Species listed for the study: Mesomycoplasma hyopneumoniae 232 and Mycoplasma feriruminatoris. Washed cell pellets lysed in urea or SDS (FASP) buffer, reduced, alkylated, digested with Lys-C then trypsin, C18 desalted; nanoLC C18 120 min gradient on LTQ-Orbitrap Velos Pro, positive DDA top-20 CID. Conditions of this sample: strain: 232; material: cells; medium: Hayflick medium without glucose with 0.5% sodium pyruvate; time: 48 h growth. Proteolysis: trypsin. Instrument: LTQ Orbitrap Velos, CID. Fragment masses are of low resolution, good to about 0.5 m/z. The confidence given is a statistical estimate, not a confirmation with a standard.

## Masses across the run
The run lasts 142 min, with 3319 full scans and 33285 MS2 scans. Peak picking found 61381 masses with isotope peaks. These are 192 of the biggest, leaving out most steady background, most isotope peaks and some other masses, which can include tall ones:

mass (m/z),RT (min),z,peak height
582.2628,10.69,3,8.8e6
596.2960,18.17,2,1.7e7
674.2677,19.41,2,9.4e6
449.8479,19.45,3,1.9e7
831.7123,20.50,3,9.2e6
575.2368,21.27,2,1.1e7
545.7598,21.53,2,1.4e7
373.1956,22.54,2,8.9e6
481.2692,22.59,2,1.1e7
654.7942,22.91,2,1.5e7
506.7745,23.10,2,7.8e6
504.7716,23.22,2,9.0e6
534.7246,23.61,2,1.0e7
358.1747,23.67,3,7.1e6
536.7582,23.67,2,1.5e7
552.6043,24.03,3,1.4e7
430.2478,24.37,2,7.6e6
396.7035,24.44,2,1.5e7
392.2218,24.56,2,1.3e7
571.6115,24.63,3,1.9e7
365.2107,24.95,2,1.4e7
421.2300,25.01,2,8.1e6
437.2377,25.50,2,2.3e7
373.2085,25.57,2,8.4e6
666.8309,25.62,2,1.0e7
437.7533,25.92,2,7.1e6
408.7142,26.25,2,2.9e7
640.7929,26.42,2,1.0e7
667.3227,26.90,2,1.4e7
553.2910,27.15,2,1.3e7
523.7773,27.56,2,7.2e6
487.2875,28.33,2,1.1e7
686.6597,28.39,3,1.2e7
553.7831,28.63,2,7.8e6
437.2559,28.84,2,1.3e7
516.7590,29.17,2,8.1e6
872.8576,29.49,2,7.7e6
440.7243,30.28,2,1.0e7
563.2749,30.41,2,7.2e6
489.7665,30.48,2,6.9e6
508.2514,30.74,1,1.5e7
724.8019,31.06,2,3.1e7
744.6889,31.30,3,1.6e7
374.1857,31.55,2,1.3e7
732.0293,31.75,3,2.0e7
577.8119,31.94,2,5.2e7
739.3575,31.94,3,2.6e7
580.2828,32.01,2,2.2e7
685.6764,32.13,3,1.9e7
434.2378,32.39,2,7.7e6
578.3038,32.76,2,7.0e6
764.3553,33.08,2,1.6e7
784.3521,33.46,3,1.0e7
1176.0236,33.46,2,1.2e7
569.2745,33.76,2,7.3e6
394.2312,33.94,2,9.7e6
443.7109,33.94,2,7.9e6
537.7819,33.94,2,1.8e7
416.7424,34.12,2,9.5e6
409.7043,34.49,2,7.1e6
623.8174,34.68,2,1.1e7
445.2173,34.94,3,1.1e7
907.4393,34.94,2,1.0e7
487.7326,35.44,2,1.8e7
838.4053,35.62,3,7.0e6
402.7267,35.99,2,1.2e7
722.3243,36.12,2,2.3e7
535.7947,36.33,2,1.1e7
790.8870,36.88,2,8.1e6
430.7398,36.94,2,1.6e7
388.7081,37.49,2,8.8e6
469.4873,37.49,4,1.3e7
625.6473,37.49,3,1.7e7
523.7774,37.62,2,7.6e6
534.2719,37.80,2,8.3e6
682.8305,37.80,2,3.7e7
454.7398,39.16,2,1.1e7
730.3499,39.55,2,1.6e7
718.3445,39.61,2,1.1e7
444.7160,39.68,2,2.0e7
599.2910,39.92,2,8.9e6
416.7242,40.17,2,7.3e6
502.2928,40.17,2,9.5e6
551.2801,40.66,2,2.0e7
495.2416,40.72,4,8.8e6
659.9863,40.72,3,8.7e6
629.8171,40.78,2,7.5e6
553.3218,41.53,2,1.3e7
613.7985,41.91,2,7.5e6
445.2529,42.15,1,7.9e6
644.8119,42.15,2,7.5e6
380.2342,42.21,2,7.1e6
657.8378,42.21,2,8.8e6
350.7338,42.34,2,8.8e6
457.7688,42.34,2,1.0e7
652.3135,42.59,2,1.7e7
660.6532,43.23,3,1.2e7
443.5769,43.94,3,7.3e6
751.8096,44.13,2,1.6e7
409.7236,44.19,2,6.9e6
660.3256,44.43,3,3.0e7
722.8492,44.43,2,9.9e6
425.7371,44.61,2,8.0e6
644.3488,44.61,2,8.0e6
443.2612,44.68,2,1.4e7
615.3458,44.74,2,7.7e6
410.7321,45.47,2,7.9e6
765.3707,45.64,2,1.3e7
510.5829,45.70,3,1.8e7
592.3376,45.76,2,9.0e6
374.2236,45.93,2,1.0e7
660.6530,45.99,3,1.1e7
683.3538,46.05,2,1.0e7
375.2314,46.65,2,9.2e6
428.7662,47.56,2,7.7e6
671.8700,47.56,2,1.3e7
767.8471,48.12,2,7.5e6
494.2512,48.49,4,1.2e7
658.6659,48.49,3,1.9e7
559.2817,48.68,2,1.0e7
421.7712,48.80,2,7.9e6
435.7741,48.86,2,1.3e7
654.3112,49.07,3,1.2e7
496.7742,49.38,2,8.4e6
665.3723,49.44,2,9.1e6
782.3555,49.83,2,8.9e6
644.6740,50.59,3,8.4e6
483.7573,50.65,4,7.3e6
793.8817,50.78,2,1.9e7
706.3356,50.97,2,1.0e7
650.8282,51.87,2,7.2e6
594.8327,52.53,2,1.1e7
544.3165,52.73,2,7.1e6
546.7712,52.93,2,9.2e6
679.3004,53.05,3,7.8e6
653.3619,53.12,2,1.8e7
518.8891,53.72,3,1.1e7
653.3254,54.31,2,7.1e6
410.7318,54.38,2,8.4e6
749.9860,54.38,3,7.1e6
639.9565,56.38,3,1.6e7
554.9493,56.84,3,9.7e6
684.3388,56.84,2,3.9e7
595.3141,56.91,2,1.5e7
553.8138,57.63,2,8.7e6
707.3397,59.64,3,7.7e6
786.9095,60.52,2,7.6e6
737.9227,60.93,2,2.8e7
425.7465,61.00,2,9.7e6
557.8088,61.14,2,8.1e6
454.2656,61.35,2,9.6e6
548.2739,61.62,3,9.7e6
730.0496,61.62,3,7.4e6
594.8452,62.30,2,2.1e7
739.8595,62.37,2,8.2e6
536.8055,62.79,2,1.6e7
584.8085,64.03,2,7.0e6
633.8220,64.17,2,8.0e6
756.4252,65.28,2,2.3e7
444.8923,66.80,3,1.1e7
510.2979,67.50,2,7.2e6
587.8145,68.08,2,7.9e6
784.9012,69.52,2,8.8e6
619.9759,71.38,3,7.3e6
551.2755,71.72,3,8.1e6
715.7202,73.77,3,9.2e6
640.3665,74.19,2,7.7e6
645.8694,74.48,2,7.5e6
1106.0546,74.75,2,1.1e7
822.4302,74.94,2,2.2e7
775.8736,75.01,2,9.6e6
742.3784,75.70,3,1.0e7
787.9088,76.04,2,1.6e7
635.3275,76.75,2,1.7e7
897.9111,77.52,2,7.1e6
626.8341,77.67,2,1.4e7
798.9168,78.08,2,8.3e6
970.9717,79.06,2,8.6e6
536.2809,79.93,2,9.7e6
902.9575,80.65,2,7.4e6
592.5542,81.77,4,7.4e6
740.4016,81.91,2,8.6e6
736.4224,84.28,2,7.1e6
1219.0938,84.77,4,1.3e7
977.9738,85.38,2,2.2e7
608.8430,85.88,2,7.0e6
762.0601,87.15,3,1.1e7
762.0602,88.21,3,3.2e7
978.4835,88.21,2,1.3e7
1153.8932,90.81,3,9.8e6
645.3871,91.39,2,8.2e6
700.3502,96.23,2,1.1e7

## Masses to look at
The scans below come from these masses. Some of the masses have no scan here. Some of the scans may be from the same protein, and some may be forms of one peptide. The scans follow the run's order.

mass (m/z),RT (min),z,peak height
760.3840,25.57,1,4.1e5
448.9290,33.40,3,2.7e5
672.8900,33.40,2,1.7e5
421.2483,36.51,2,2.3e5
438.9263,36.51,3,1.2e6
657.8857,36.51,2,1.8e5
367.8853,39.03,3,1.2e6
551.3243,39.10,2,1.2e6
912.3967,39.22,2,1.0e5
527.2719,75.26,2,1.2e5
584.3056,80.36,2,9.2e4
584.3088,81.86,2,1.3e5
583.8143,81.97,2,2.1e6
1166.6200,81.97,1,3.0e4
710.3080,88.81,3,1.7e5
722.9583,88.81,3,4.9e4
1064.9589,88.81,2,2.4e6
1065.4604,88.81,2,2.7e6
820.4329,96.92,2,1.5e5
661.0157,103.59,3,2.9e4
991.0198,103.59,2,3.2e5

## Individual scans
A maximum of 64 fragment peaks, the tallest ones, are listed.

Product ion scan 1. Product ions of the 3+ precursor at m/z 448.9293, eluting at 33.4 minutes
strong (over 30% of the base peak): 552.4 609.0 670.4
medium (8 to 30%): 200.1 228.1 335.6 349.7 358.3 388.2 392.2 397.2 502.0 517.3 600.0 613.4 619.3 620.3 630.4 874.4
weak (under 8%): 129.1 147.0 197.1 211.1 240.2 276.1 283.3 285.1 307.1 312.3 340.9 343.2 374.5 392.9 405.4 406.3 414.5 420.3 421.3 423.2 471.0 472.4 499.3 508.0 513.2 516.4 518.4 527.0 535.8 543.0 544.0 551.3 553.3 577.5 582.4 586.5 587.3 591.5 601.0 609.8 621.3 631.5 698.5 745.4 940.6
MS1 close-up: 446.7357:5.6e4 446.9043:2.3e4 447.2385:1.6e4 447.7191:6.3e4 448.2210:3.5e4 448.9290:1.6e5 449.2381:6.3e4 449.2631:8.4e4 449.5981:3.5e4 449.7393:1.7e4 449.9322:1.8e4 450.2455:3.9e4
Ranking: {"KITKEDIELQK": "confident, 99%"}
Fragment annotation: {"y1": 147.0, "b3": 343.2, "b6++": 358.3, "y3": 388.2, "y4-H2O": 499.3, "y8++": 502.0, "y4": 517.3, "y4 M+1": 518.4, "b9++": 535.8, "y9++": 552.4, "b10++ or y10-H2O++": 600.0, "y10++": 609.0, "y5-NH3": 613.4, "y5": 630.4, "y5 M+1": 631.5, "y6": 745.4, "y7": 874.4}

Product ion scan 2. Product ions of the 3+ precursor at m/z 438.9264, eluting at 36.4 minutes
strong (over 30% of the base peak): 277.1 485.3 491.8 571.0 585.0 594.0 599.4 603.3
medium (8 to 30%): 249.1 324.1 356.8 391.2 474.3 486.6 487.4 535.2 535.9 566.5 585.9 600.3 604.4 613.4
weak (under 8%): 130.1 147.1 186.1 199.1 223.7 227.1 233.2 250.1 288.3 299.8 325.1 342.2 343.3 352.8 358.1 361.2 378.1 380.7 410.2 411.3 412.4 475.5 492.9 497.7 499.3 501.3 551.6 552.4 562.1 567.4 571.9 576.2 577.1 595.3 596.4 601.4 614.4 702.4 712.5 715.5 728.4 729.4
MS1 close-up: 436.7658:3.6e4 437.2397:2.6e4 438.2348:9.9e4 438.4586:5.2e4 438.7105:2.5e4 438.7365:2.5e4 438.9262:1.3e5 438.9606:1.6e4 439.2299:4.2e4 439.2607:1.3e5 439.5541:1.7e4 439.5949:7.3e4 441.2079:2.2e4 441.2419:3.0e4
Ranking: {"GRFIEVNRPVK": "confident, 99%"}
Fragment annotation: {"y1": 147.1, "y6++": 356.8, "b3": 361.2, "b4": 474.3, "b8++": 486.6, "y4": 499.3, "b9++": 535.2, "b10++": 585.0, "b5": 603.3, "b5 M+1": 604.4, "y5": 613.4, "y5 M+1": 614.4, "b6": 702.4, "y6": 712.5}

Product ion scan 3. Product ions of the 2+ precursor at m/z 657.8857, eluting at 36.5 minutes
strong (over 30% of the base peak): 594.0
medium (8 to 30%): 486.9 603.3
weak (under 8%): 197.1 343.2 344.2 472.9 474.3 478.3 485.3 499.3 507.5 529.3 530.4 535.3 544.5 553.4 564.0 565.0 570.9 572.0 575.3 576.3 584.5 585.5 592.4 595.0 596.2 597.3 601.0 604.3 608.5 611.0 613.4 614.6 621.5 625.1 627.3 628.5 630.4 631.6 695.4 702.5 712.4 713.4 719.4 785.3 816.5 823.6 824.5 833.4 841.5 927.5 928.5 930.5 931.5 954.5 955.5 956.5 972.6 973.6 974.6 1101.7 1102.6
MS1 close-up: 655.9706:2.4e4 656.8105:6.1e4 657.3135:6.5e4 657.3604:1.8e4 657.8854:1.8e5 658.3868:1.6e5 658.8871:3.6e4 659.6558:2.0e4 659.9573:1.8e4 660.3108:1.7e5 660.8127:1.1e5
Same neutral mass as scan 2, in a different charge state and at about the same time. The peaks in common include scan 2's b5, b6, b8++, y5 and y6.
Ranking: {"GRFIEVNRPVK": "confident, 99%"}
Fragment annotation: {"b3-NH3": 344.2, "b8++": 486.9, "b5": 603.3, "b5 M+1": 604.3, "y5": 613.4, "y6-NH3": 695.4, "b6": 702.5, "y6": 712.4, "b7": 816.5, "y7-NH3": 824.5, "y7": 841.5, "b8-NH3": 955.5, "b8-NH3 M+1": 956.5, "y9": 1101.7, "y9 M+1": 1102.6}

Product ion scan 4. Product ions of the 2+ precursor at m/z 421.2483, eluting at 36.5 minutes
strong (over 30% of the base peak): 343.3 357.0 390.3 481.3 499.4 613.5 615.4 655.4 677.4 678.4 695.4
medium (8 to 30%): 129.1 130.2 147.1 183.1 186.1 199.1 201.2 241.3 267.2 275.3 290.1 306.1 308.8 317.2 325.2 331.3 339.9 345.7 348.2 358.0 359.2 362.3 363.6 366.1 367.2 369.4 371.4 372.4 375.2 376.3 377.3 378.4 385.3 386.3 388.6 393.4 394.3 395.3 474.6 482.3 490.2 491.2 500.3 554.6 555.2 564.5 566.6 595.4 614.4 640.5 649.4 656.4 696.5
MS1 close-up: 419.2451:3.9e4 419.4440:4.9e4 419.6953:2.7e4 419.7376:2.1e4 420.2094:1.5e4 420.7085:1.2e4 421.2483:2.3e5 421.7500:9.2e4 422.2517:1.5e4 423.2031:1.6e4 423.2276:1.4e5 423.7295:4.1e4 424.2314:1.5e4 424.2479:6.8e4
Against scan 2, the neutral mass is about 473.28 Da lighter. The two peak together, so the shorter may have broken off the longer in the ion source. Shared peaks include that scan's y1, y4, y5 and y6++.
Ranking: {"EVNRPVK": "fairly confident, 95%"}
Fragment annotation: {"y1-H2O": 129.1, "y1": 147.1, "a2": 201.2, "b3-H2O": 325.2, "y3": 343.3, "y6++": 357.0, "b4-H2O": 481.3, "b4-H2O M+1": 482.3, "y4": 499.4, "y4 M+1": 500.3, "y5": 613.5, "y5 M+1": 614.4, "b6": 695.4, "b6 M+1": 696.5}

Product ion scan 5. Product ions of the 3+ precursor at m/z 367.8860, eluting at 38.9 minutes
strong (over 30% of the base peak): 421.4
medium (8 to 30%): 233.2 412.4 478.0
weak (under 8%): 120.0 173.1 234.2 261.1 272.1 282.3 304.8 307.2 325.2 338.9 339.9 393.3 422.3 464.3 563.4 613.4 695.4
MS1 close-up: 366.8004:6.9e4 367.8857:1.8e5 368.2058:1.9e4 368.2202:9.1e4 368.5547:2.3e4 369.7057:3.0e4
Ranking: {"FIEVNRPVK": "fairly confident, 90%"}
Fragment annotation: {"a2": 233.2, "b2": 261.1, "y7-H2O++": 412.4, "y7++": 421.4, "y8++": 478.0, "y5": 613.4}

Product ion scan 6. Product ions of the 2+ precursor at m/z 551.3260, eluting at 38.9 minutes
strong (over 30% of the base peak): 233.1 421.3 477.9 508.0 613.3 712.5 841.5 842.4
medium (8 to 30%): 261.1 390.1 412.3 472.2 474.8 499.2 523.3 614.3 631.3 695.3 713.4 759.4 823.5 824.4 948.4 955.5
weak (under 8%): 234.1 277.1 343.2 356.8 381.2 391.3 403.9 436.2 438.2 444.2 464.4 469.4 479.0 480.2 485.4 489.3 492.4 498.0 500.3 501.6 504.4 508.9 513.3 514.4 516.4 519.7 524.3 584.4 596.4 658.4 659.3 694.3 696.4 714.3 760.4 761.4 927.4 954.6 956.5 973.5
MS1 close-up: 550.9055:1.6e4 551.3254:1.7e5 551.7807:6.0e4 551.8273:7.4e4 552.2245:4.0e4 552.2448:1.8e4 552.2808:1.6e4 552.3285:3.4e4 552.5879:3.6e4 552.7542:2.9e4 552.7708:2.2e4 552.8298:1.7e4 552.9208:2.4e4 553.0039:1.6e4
The same neutral mass as scan 5, in a different charge state and at about the same time. Shared peaks include that scan's b2, y5, y7++ and y8++.
Ranking: {"FIEVNRPVK": "confident, 99%"}
Fragment annotation: {"a2": 233.1, "b2": 261.1, "y3": 343.2, "b3": 390.1, "b3 M+1": 391.3, "y7-H2O++": 412.3, "y7++": 421.3, "y8++": 477.9, "b4": 489.3, "y4": 499.2, "y4 M+1": 500.3, "y5-NH3": 596.4, "y5": 613.3, "y5 M+1": 614.3, "y6-NH3": 695.3, "y6-NH3 M+1": 696.4, "y6": 712.5, "y6 M+1": 713.4, "b6": 759.4, "b6 M+1": 760.4, "y7-H2O": 823.5, "y7-NH3": 824.4, "y7": 841.5, "y7 M+1": 842.4, "y8": 954.6, "b8": 955.5, "b8 M+1": 956.5}

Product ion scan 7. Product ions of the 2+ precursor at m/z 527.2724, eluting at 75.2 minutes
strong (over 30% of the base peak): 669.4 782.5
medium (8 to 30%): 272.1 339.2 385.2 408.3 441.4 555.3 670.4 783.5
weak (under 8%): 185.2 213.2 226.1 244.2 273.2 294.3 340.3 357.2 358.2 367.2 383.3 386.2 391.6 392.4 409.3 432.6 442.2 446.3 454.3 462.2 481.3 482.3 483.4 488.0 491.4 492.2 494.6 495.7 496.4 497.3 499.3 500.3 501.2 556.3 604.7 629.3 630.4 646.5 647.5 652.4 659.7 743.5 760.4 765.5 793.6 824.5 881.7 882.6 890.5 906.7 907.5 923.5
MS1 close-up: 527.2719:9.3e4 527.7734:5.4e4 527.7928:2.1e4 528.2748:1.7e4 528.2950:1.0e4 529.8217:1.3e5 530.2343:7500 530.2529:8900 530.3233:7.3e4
Ranking: {"GDVINFNFK": "confident, 99%"}
Fragment annotation: {"a3": 244.2, "b3": 272.1, "y2": 294.3, "a4": 357.2, "b4-H2O": 367.2, "b4": 385.2, "b4 M+1": 386.2, "y3": 408.3, "y3 M+1": 409.3, "y7++": 441.4, "b5-NH3": 482.3, "b5-NH3 M+1": 483.4, "b5": 499.3, "b5 M+1": 500.3, "y4": 555.3, "y4 M+1": 556.3, "b6-NH3": 629.3, "b6-NH3 M+1": 630.4, "y5-NH3": 652.4, "y5": 669.4, "y5 M+1": 670.4, "b7-NH3": 743.5, "y6": 782.5, "y6 M+1": 783.5, "y7": 881.7, "y7 M+1": 882.6, "b8-NH3": 890.5, "b8": 907.5}

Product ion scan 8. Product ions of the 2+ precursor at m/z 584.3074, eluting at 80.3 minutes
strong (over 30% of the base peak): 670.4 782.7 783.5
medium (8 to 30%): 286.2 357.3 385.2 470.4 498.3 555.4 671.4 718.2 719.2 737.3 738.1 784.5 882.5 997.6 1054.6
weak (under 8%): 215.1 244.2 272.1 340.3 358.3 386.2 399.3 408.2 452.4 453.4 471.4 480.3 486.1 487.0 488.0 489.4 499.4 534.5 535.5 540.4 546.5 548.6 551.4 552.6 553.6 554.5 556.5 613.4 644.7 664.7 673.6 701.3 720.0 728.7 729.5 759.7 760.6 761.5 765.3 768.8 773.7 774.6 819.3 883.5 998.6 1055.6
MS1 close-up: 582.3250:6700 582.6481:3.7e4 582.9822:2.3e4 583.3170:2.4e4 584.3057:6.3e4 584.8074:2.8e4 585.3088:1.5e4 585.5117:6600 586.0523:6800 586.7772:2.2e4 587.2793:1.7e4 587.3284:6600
Against scan 7, this peptide measures about 114.07 Da heavier. The peaks in common include that scan's y3 and y4. Shifted by that mass: scan 7's b5 to 613.4 (b6 here), y5 to 783.5 (y6 here).
Ranking: {"IGDVIN[Deamidated]FNFK": "confident, 99%"}
Fragment annotation: {"b3": 286.2, "a4": 357.3, "b4": 385.2, "b4 M+1": 386.2, "y3": 408.2, "a5": 470.4, "b5-H2O": 480.3, "b5": 498.3, "y4": 555.4, "y4 M+1": 556.5, "b6": 613.4, "y5": 670.4, "y5 M+1": 671.4, "b7": 760.6, "b7 M+1": 761.5, "y6": 783.5, "y6 M+1": 784.5, "y7": 882.5, "y7 M+1": 883.5, "y8": 997.6, "y8 M+1": 998.6, "y9": 1054.6, "y9 M+1": 1055.6}

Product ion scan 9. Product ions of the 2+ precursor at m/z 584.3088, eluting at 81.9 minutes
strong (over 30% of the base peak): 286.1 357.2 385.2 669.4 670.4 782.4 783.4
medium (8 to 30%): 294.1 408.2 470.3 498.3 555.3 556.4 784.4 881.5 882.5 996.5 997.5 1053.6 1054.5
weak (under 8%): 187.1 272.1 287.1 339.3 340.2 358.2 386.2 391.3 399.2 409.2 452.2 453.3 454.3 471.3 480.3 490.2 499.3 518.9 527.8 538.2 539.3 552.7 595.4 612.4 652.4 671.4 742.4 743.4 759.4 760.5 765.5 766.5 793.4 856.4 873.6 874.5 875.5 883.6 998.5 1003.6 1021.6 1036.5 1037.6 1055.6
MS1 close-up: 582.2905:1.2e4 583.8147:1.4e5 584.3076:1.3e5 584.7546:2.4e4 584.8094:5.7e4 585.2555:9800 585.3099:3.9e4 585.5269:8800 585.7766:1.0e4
Same precursor as scan 8, but 2 min later. A modification may sit on another residue here, which would move the fragments between the two sites. The peaks in common include scan 8's b3, b4, b5, y5, y6, y7, y8 and y9.
Ranking: {"IGDVINFN[Deamidated]FK": "fairly confident, 90%", "IGDVIN[Deamidated]FNFK": "doubtful, 5%"}
The site of the modification is ambiguous.
Fragment annotation, assuming the first: {"b3": 286.1, "y2": 294.1, "a4": 357.2, "b4": 385.2, "b4 M+1": 386.2, "y3": 409.2, "a5": 470.3, "b5-H2O": 480.3, "b5": 498.3, "b6-NH3": 595.4, "b6": 612.4, "y5-H2O": 652.4, "y5": 670.4, "y5 M+1": 671.4, "b7-NH3": 742.4, "b7-NH3 M+1": 743.4, "b7": 759.4, "y6": 783.4, "y6 M+1": 784.4, "b8-H2O": 856.4, "b8": 874.5, "b8 M+1": 875.5, "y7": 882.5, "y7 M+1": 883.6, "y8": 997.5, "y8 M+1": 998.5, "b9-H2O": 1003.6, "b9": 1021.6, "y9-H2O": 1036.5, "y9": 1054.5, "y9 M+1": 1055.6}

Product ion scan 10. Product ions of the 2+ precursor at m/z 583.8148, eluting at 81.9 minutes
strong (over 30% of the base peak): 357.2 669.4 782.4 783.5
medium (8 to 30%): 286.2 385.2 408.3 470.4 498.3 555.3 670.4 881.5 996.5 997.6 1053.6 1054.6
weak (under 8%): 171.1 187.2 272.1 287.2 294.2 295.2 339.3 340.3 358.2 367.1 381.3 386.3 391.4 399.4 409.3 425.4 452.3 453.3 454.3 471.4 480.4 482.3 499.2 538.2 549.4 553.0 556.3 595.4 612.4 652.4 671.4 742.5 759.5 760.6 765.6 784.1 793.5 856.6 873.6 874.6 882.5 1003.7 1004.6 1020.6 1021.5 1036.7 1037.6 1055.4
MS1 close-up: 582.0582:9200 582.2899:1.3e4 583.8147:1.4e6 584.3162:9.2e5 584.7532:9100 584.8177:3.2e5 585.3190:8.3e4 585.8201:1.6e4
Relative to scan 8, the neutral mass is about 0.99 Da lighter. Shared peaks include scan 8's b3, b4, b5, y3 and y4.
Ranking: {"IGDVINFNFK": "confident, 99%"}
Fragment annotation: {"b3": 286.2, "y2": 294.2, "a4": 357.2, "b4": 385.2, "b4 M+1": 386.3, "y3": 408.3, "y3 M+1": 409.3, "a5": 470.4, "b5-H2O": 480.4, "b5": 498.3, "b5 M+1": 499.2, "y4": 555.3, "y4 M+1": 556.3, "b6-NH3": 595.4, "b6": 612.4, "y5-NH3": 652.4, "y5": 669.4, "y5 M+1": 670.4, "b7-NH3": 742.5, "b7": 759.5, "b7 M+1": 760.6, "y6": 782.4, "y6 M+1": 783.5, "b8-NH3": 856.6, "y7": 881.5, "y7 M+1": 882.5, "y8": 996.5, "y8 M+1": 997.6, "b9": 1020.6, "b9 M+1": 1021.5, "y9": 1053.6, "y9 M+1": 1054.6}

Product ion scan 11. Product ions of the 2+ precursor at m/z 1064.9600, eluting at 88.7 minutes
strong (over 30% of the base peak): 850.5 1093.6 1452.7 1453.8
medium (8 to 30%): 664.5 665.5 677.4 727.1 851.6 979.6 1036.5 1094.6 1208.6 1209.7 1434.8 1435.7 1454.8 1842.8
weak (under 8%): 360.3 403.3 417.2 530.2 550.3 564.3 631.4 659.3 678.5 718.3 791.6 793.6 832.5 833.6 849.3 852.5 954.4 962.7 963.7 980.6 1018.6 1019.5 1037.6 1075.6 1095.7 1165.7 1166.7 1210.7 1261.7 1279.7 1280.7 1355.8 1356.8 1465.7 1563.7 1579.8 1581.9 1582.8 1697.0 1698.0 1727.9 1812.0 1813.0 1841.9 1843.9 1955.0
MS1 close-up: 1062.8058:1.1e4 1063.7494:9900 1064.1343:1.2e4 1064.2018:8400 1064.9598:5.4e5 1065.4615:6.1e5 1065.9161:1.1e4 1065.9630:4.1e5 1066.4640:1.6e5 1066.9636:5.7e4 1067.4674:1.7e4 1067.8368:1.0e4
Ranking: {"GFIDDEPFDGGEGENFDLR": "confident, 99%"}
Fragment annotation: {"y3": 403.3, "b5-H2O": 530.2, "y4": 550.3, "b6-H2O": 659.3, "y5": 664.5, "b6": 677.4, "y13++": 727.1, "y14++": 791.6, "y6": 793.6, "y7-H2O": 832.5, "y7": 850.5, "y7 M+1": 851.6, "y8": 979.6, "y8 M+1": 980.6, "b9 or y9": 1036.5, "y10": 1093.6, "y10 M+1": 1094.6, "y11": 1208.6, "y11 M+1": 1209.7, "b12-H2O": 1261.7, "b12": 1279.7, "b12 M+1": 1280.7, "y12": 1355.8, "y13-H2O": 1434.8, "y13-NH3": 1435.7, "y13": 1452.7, "y13 M+1": 1453.8, "b14": 1465.7, "y14-H2O": 1563.7, "b15": 1579.8, "y14": 1581.9, "y14 M+1": 1582.8, "y16": 1812.0, "y16 M+1": 1813.0, "b17": 1841.9, "b18": 1955.0}

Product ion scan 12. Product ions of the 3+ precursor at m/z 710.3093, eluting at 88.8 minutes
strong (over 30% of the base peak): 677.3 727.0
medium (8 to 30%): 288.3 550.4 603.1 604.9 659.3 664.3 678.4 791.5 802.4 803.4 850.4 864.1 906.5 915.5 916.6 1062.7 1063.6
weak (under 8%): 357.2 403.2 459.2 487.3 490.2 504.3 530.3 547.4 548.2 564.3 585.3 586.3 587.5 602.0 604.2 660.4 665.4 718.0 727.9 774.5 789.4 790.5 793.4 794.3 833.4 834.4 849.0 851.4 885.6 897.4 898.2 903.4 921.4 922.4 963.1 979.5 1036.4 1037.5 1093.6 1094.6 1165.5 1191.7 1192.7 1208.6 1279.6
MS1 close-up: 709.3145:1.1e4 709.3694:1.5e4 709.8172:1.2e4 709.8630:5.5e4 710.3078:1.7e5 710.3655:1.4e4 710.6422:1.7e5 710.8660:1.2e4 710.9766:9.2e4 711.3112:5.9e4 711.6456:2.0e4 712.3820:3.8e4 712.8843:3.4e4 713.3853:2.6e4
Same neutral mass as scan 11, at another charge and at about the same time. The peaks in common include scan 11's y4, y5, y6, y7, y8, y11, y13++ and y14++.
Ranking: {"GFIDDEPFDGGEGENFDLR": "confident, 99%"}
Fragment annotation: {"y2": 288.3, "y3": 403.2, "y8++": 490.2, "b5-H2O": 530.3, "y4": 550.4, "y11++": 604.9, "b6-H2O": 659.3, "b6-H2O M+1": 660.4, "y5": 664.3, "y5 M+1": 665.4, "b6": 677.3, "y13++": 727.0, "b7": 774.5, "y14++": 791.5, "y6": 793.4, "y6 M+1": 794.3, "y7-NH3": 833.4, "y15++": 849.0, "y7": 850.4, "y7 M+1": 851.4, "b16++": 864.1, "b8-H2O": 903.4, "y16++": 906.5, "y17++": 963.1, "y8": 979.5, "y11": 1208.6, "b12": 1279.6}

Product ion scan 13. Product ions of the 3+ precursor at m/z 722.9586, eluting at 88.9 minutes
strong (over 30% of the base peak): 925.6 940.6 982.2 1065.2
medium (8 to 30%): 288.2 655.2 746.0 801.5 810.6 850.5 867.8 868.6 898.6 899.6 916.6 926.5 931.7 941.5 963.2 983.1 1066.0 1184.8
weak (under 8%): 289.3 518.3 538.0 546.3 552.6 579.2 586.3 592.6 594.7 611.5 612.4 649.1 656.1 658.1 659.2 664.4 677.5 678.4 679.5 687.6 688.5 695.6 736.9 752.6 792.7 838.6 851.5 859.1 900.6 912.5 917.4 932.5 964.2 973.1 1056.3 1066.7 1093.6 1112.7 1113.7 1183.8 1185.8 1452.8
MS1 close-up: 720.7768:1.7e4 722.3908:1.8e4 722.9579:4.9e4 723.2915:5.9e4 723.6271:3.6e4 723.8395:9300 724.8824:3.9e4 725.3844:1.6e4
Against scan 12, the neutral mass is about 37.95 Da heavier. Shared peaks include scan 12's y2, y5 and y7. Moved by the same mass, divided by the ion's charge: scan 12's y14++ to 810.6, y15++ to 867.8, y16++ to 925.6, y17++ to 982.2.
Ranking: {"GFIDDEPFDGGEGENFDLR plus a calcium ion in place of two protons (+37.947 Da), site not determined": "fairly confident, 90%"}
Fragment annotation: {"y2": 288.2, "b9++": 538.0, "y5": 664.4, "y14-H2O++": 801.5, "y14++": 810.6, "y7": 850.5, "y7 M+1": 851.5, "y15++": 867.8, "y16-H2O++": 916.6, "y16++": 925.6, "b17-H2O++": 931.7, "b17++": 940.6, "y17++": 982.2, "y10": 1093.6, "y13": 1452.8}

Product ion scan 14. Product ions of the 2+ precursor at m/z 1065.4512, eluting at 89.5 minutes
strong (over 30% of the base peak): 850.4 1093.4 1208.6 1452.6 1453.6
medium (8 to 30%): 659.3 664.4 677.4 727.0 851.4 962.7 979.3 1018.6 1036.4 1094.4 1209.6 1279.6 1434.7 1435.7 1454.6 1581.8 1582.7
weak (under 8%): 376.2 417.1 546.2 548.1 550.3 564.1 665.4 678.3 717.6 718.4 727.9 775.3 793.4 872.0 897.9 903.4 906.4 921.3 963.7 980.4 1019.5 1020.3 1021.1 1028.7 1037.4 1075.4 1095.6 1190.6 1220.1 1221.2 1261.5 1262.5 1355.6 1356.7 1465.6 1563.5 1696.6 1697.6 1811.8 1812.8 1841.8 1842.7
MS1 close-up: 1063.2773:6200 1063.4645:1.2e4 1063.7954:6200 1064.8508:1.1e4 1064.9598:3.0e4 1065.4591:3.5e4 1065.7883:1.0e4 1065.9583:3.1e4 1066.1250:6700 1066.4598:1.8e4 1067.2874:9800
Relative to scan 12, the neutral mass is about 0.98 Da heavier. Recurring here: scan 12's b6, b12 and y4.
Ranking: {"GFIDDEPFDGGEGEN[Deamidated]FDLR": "tentative, 55%", "GFIDDEPFDGGEGENFDLR isolated at M+1": "doubtful, 30%"}
A deamidated peptide is hard to tell from a heavier isotope of the unmodified one.
Fragment annotation, assuming the first: {"y4": 550.3, "b6-H2O": 659.3, "y5": 665.4, "b6": 677.4, "b6 M+1": 678.3, "y7": 851.4, "y16-H2O++": 897.9, "b8-H2O": 903.4, "b8": 921.3, "y8": 980.4, "b9": 1036.4, "b10-H2O": 1075.4, "b10": 1093.4, "y10": 1094.4, "y10 M+1": 1095.6, "b12-H2O": 1261.5, "b12-H2O M+1": 1262.5, "b12": 1279.6, "y12": 1356.7, "y13": 1453.6, "y13 M+1": 1454.6, "b14": 1465.6, "y14": 1582.7, "b17": 1842.7}

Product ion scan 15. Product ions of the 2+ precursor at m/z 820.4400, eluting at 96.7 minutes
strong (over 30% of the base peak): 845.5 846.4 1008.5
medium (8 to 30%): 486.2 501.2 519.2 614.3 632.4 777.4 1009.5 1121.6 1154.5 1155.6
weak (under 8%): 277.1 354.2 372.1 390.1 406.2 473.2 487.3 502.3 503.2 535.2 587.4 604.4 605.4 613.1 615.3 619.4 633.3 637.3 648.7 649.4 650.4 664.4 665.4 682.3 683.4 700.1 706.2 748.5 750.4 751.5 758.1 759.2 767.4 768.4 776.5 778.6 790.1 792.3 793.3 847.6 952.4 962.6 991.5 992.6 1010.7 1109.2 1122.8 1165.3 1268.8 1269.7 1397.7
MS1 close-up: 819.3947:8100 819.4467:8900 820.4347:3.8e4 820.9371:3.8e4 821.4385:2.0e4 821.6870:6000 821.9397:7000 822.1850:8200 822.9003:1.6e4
Ranking: {"EIEFLYPVYPEIK": "confident, 99%"}
Fragment annotation: {"b3-H2O": 354.2, "y4": 486.2, "y4 M+1": 487.3, "b4-H2O": 501.2, "b4-H2O M+1": 502.3, "b4": 519.2, "b5-H2O": 614.3, "b5": 632.4, "b5 M+1": 633.3, "y5": 649.4, "y6": 748.5, "a6": 767.4, "b6-H2O": 777.4, "y7": 845.5, "y7 M+1": 846.4, "y8": 1008.5, "y8 M+1": 1009.5, "y9": 1121.6, "y9 M+1": 1122.8, "b9": 1154.5, "b9 M+1": 1155.6, "y10": 1268.8, "y10 M+1": 1269.7, "y11": 1397.7}

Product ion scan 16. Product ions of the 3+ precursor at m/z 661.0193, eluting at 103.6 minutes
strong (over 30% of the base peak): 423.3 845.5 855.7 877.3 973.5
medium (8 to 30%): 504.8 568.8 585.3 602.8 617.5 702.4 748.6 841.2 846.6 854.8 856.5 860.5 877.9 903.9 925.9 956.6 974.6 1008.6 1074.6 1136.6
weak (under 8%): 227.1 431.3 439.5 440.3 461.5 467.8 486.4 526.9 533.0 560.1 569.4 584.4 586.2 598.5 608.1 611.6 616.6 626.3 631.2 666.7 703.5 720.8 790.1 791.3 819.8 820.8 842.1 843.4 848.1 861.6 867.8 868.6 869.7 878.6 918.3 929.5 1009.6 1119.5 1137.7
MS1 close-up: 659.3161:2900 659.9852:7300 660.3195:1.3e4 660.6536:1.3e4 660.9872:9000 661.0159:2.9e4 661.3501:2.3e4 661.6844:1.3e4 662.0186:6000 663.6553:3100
Compared with scan 15, the neutral mass is about 341.17 Da heavier. Recurring here: that scan's y4, y7 and y8. Moved by the same mass: scan 15's b4 to 860.5 (b7 here), b5 to 973.5 (b8 here).
Ranking: {"NNLEIEFLYPVYPEIK": "fairly confident, 90%"}
Fragment annotation: {"y7++": 423.3, "y4": 486.4, "y8++": 504.8, "b9++": 568.8, "b5": 584.4, "b10++": 617.5, "y6 or b12++": 748.6, "b7-NH3": 843.4, "y7": 845.5, "y7 M+1": 846.6, "b7": 860.5, "y14++": 877.3, "b8": 973.5, "b8 M+1": 974.6, "y8": 1008.6, "y8 M+1": 1009.6, "b9": 1136.6, "b9 M+1": 1137.7}

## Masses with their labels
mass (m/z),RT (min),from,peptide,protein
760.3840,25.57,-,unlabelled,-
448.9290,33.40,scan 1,KITKEDIELQK,tig
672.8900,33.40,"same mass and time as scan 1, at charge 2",KITKEDIELQK,tig
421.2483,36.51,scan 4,EVNRPVK,tig
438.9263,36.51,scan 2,GRFIEVNRPVK,tig
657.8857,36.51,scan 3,GRFIEVNRPVK,tig
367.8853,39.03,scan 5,FIEVNRPVK,tig
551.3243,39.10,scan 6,FIEVNRPVK,tig
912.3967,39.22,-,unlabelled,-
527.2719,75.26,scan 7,GDVINFNFK,tig
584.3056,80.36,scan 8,IGDVIN[Deamidated]FNFK,tig
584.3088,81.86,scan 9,IGDVINFN[Deamidated]FK (site uncertain),tig
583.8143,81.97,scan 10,IGDVINFNFK,tig
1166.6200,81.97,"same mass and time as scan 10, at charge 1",IGDVINFNFK,tig
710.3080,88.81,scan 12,GFIDDEPFDGGEGENFDLR,tig
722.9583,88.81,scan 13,"GFIDDEPFDGGEGENFDLR and a calcium ion in place of two protons (+37.947 Da), position not fixed by the fragments",tig
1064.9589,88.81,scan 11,GFIDDEPFDGGEGENFDLR,tig
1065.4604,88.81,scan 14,GFIDDEPFDGGEGEN[Deamidated]FDLR (uncertain),tig
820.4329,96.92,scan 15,EIEFLYPVYPEIK,tig
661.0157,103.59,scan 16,NNLEIEFLYPVYPEIK,tig
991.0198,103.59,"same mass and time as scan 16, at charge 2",NNLEIEFLYPVYPEIK,tig

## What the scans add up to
- Scans 1, 2, 3, 4, 5, 6, 7, 8, 9, 10, 11, 12, 13, 14, 15 and 16: 9 peptides of Trigger factor (tig, Q601G9, Mesomycoplasma hyopneumoniae). These scans cover residues 103-118, 133-143 and 151-190 of its 465 residues.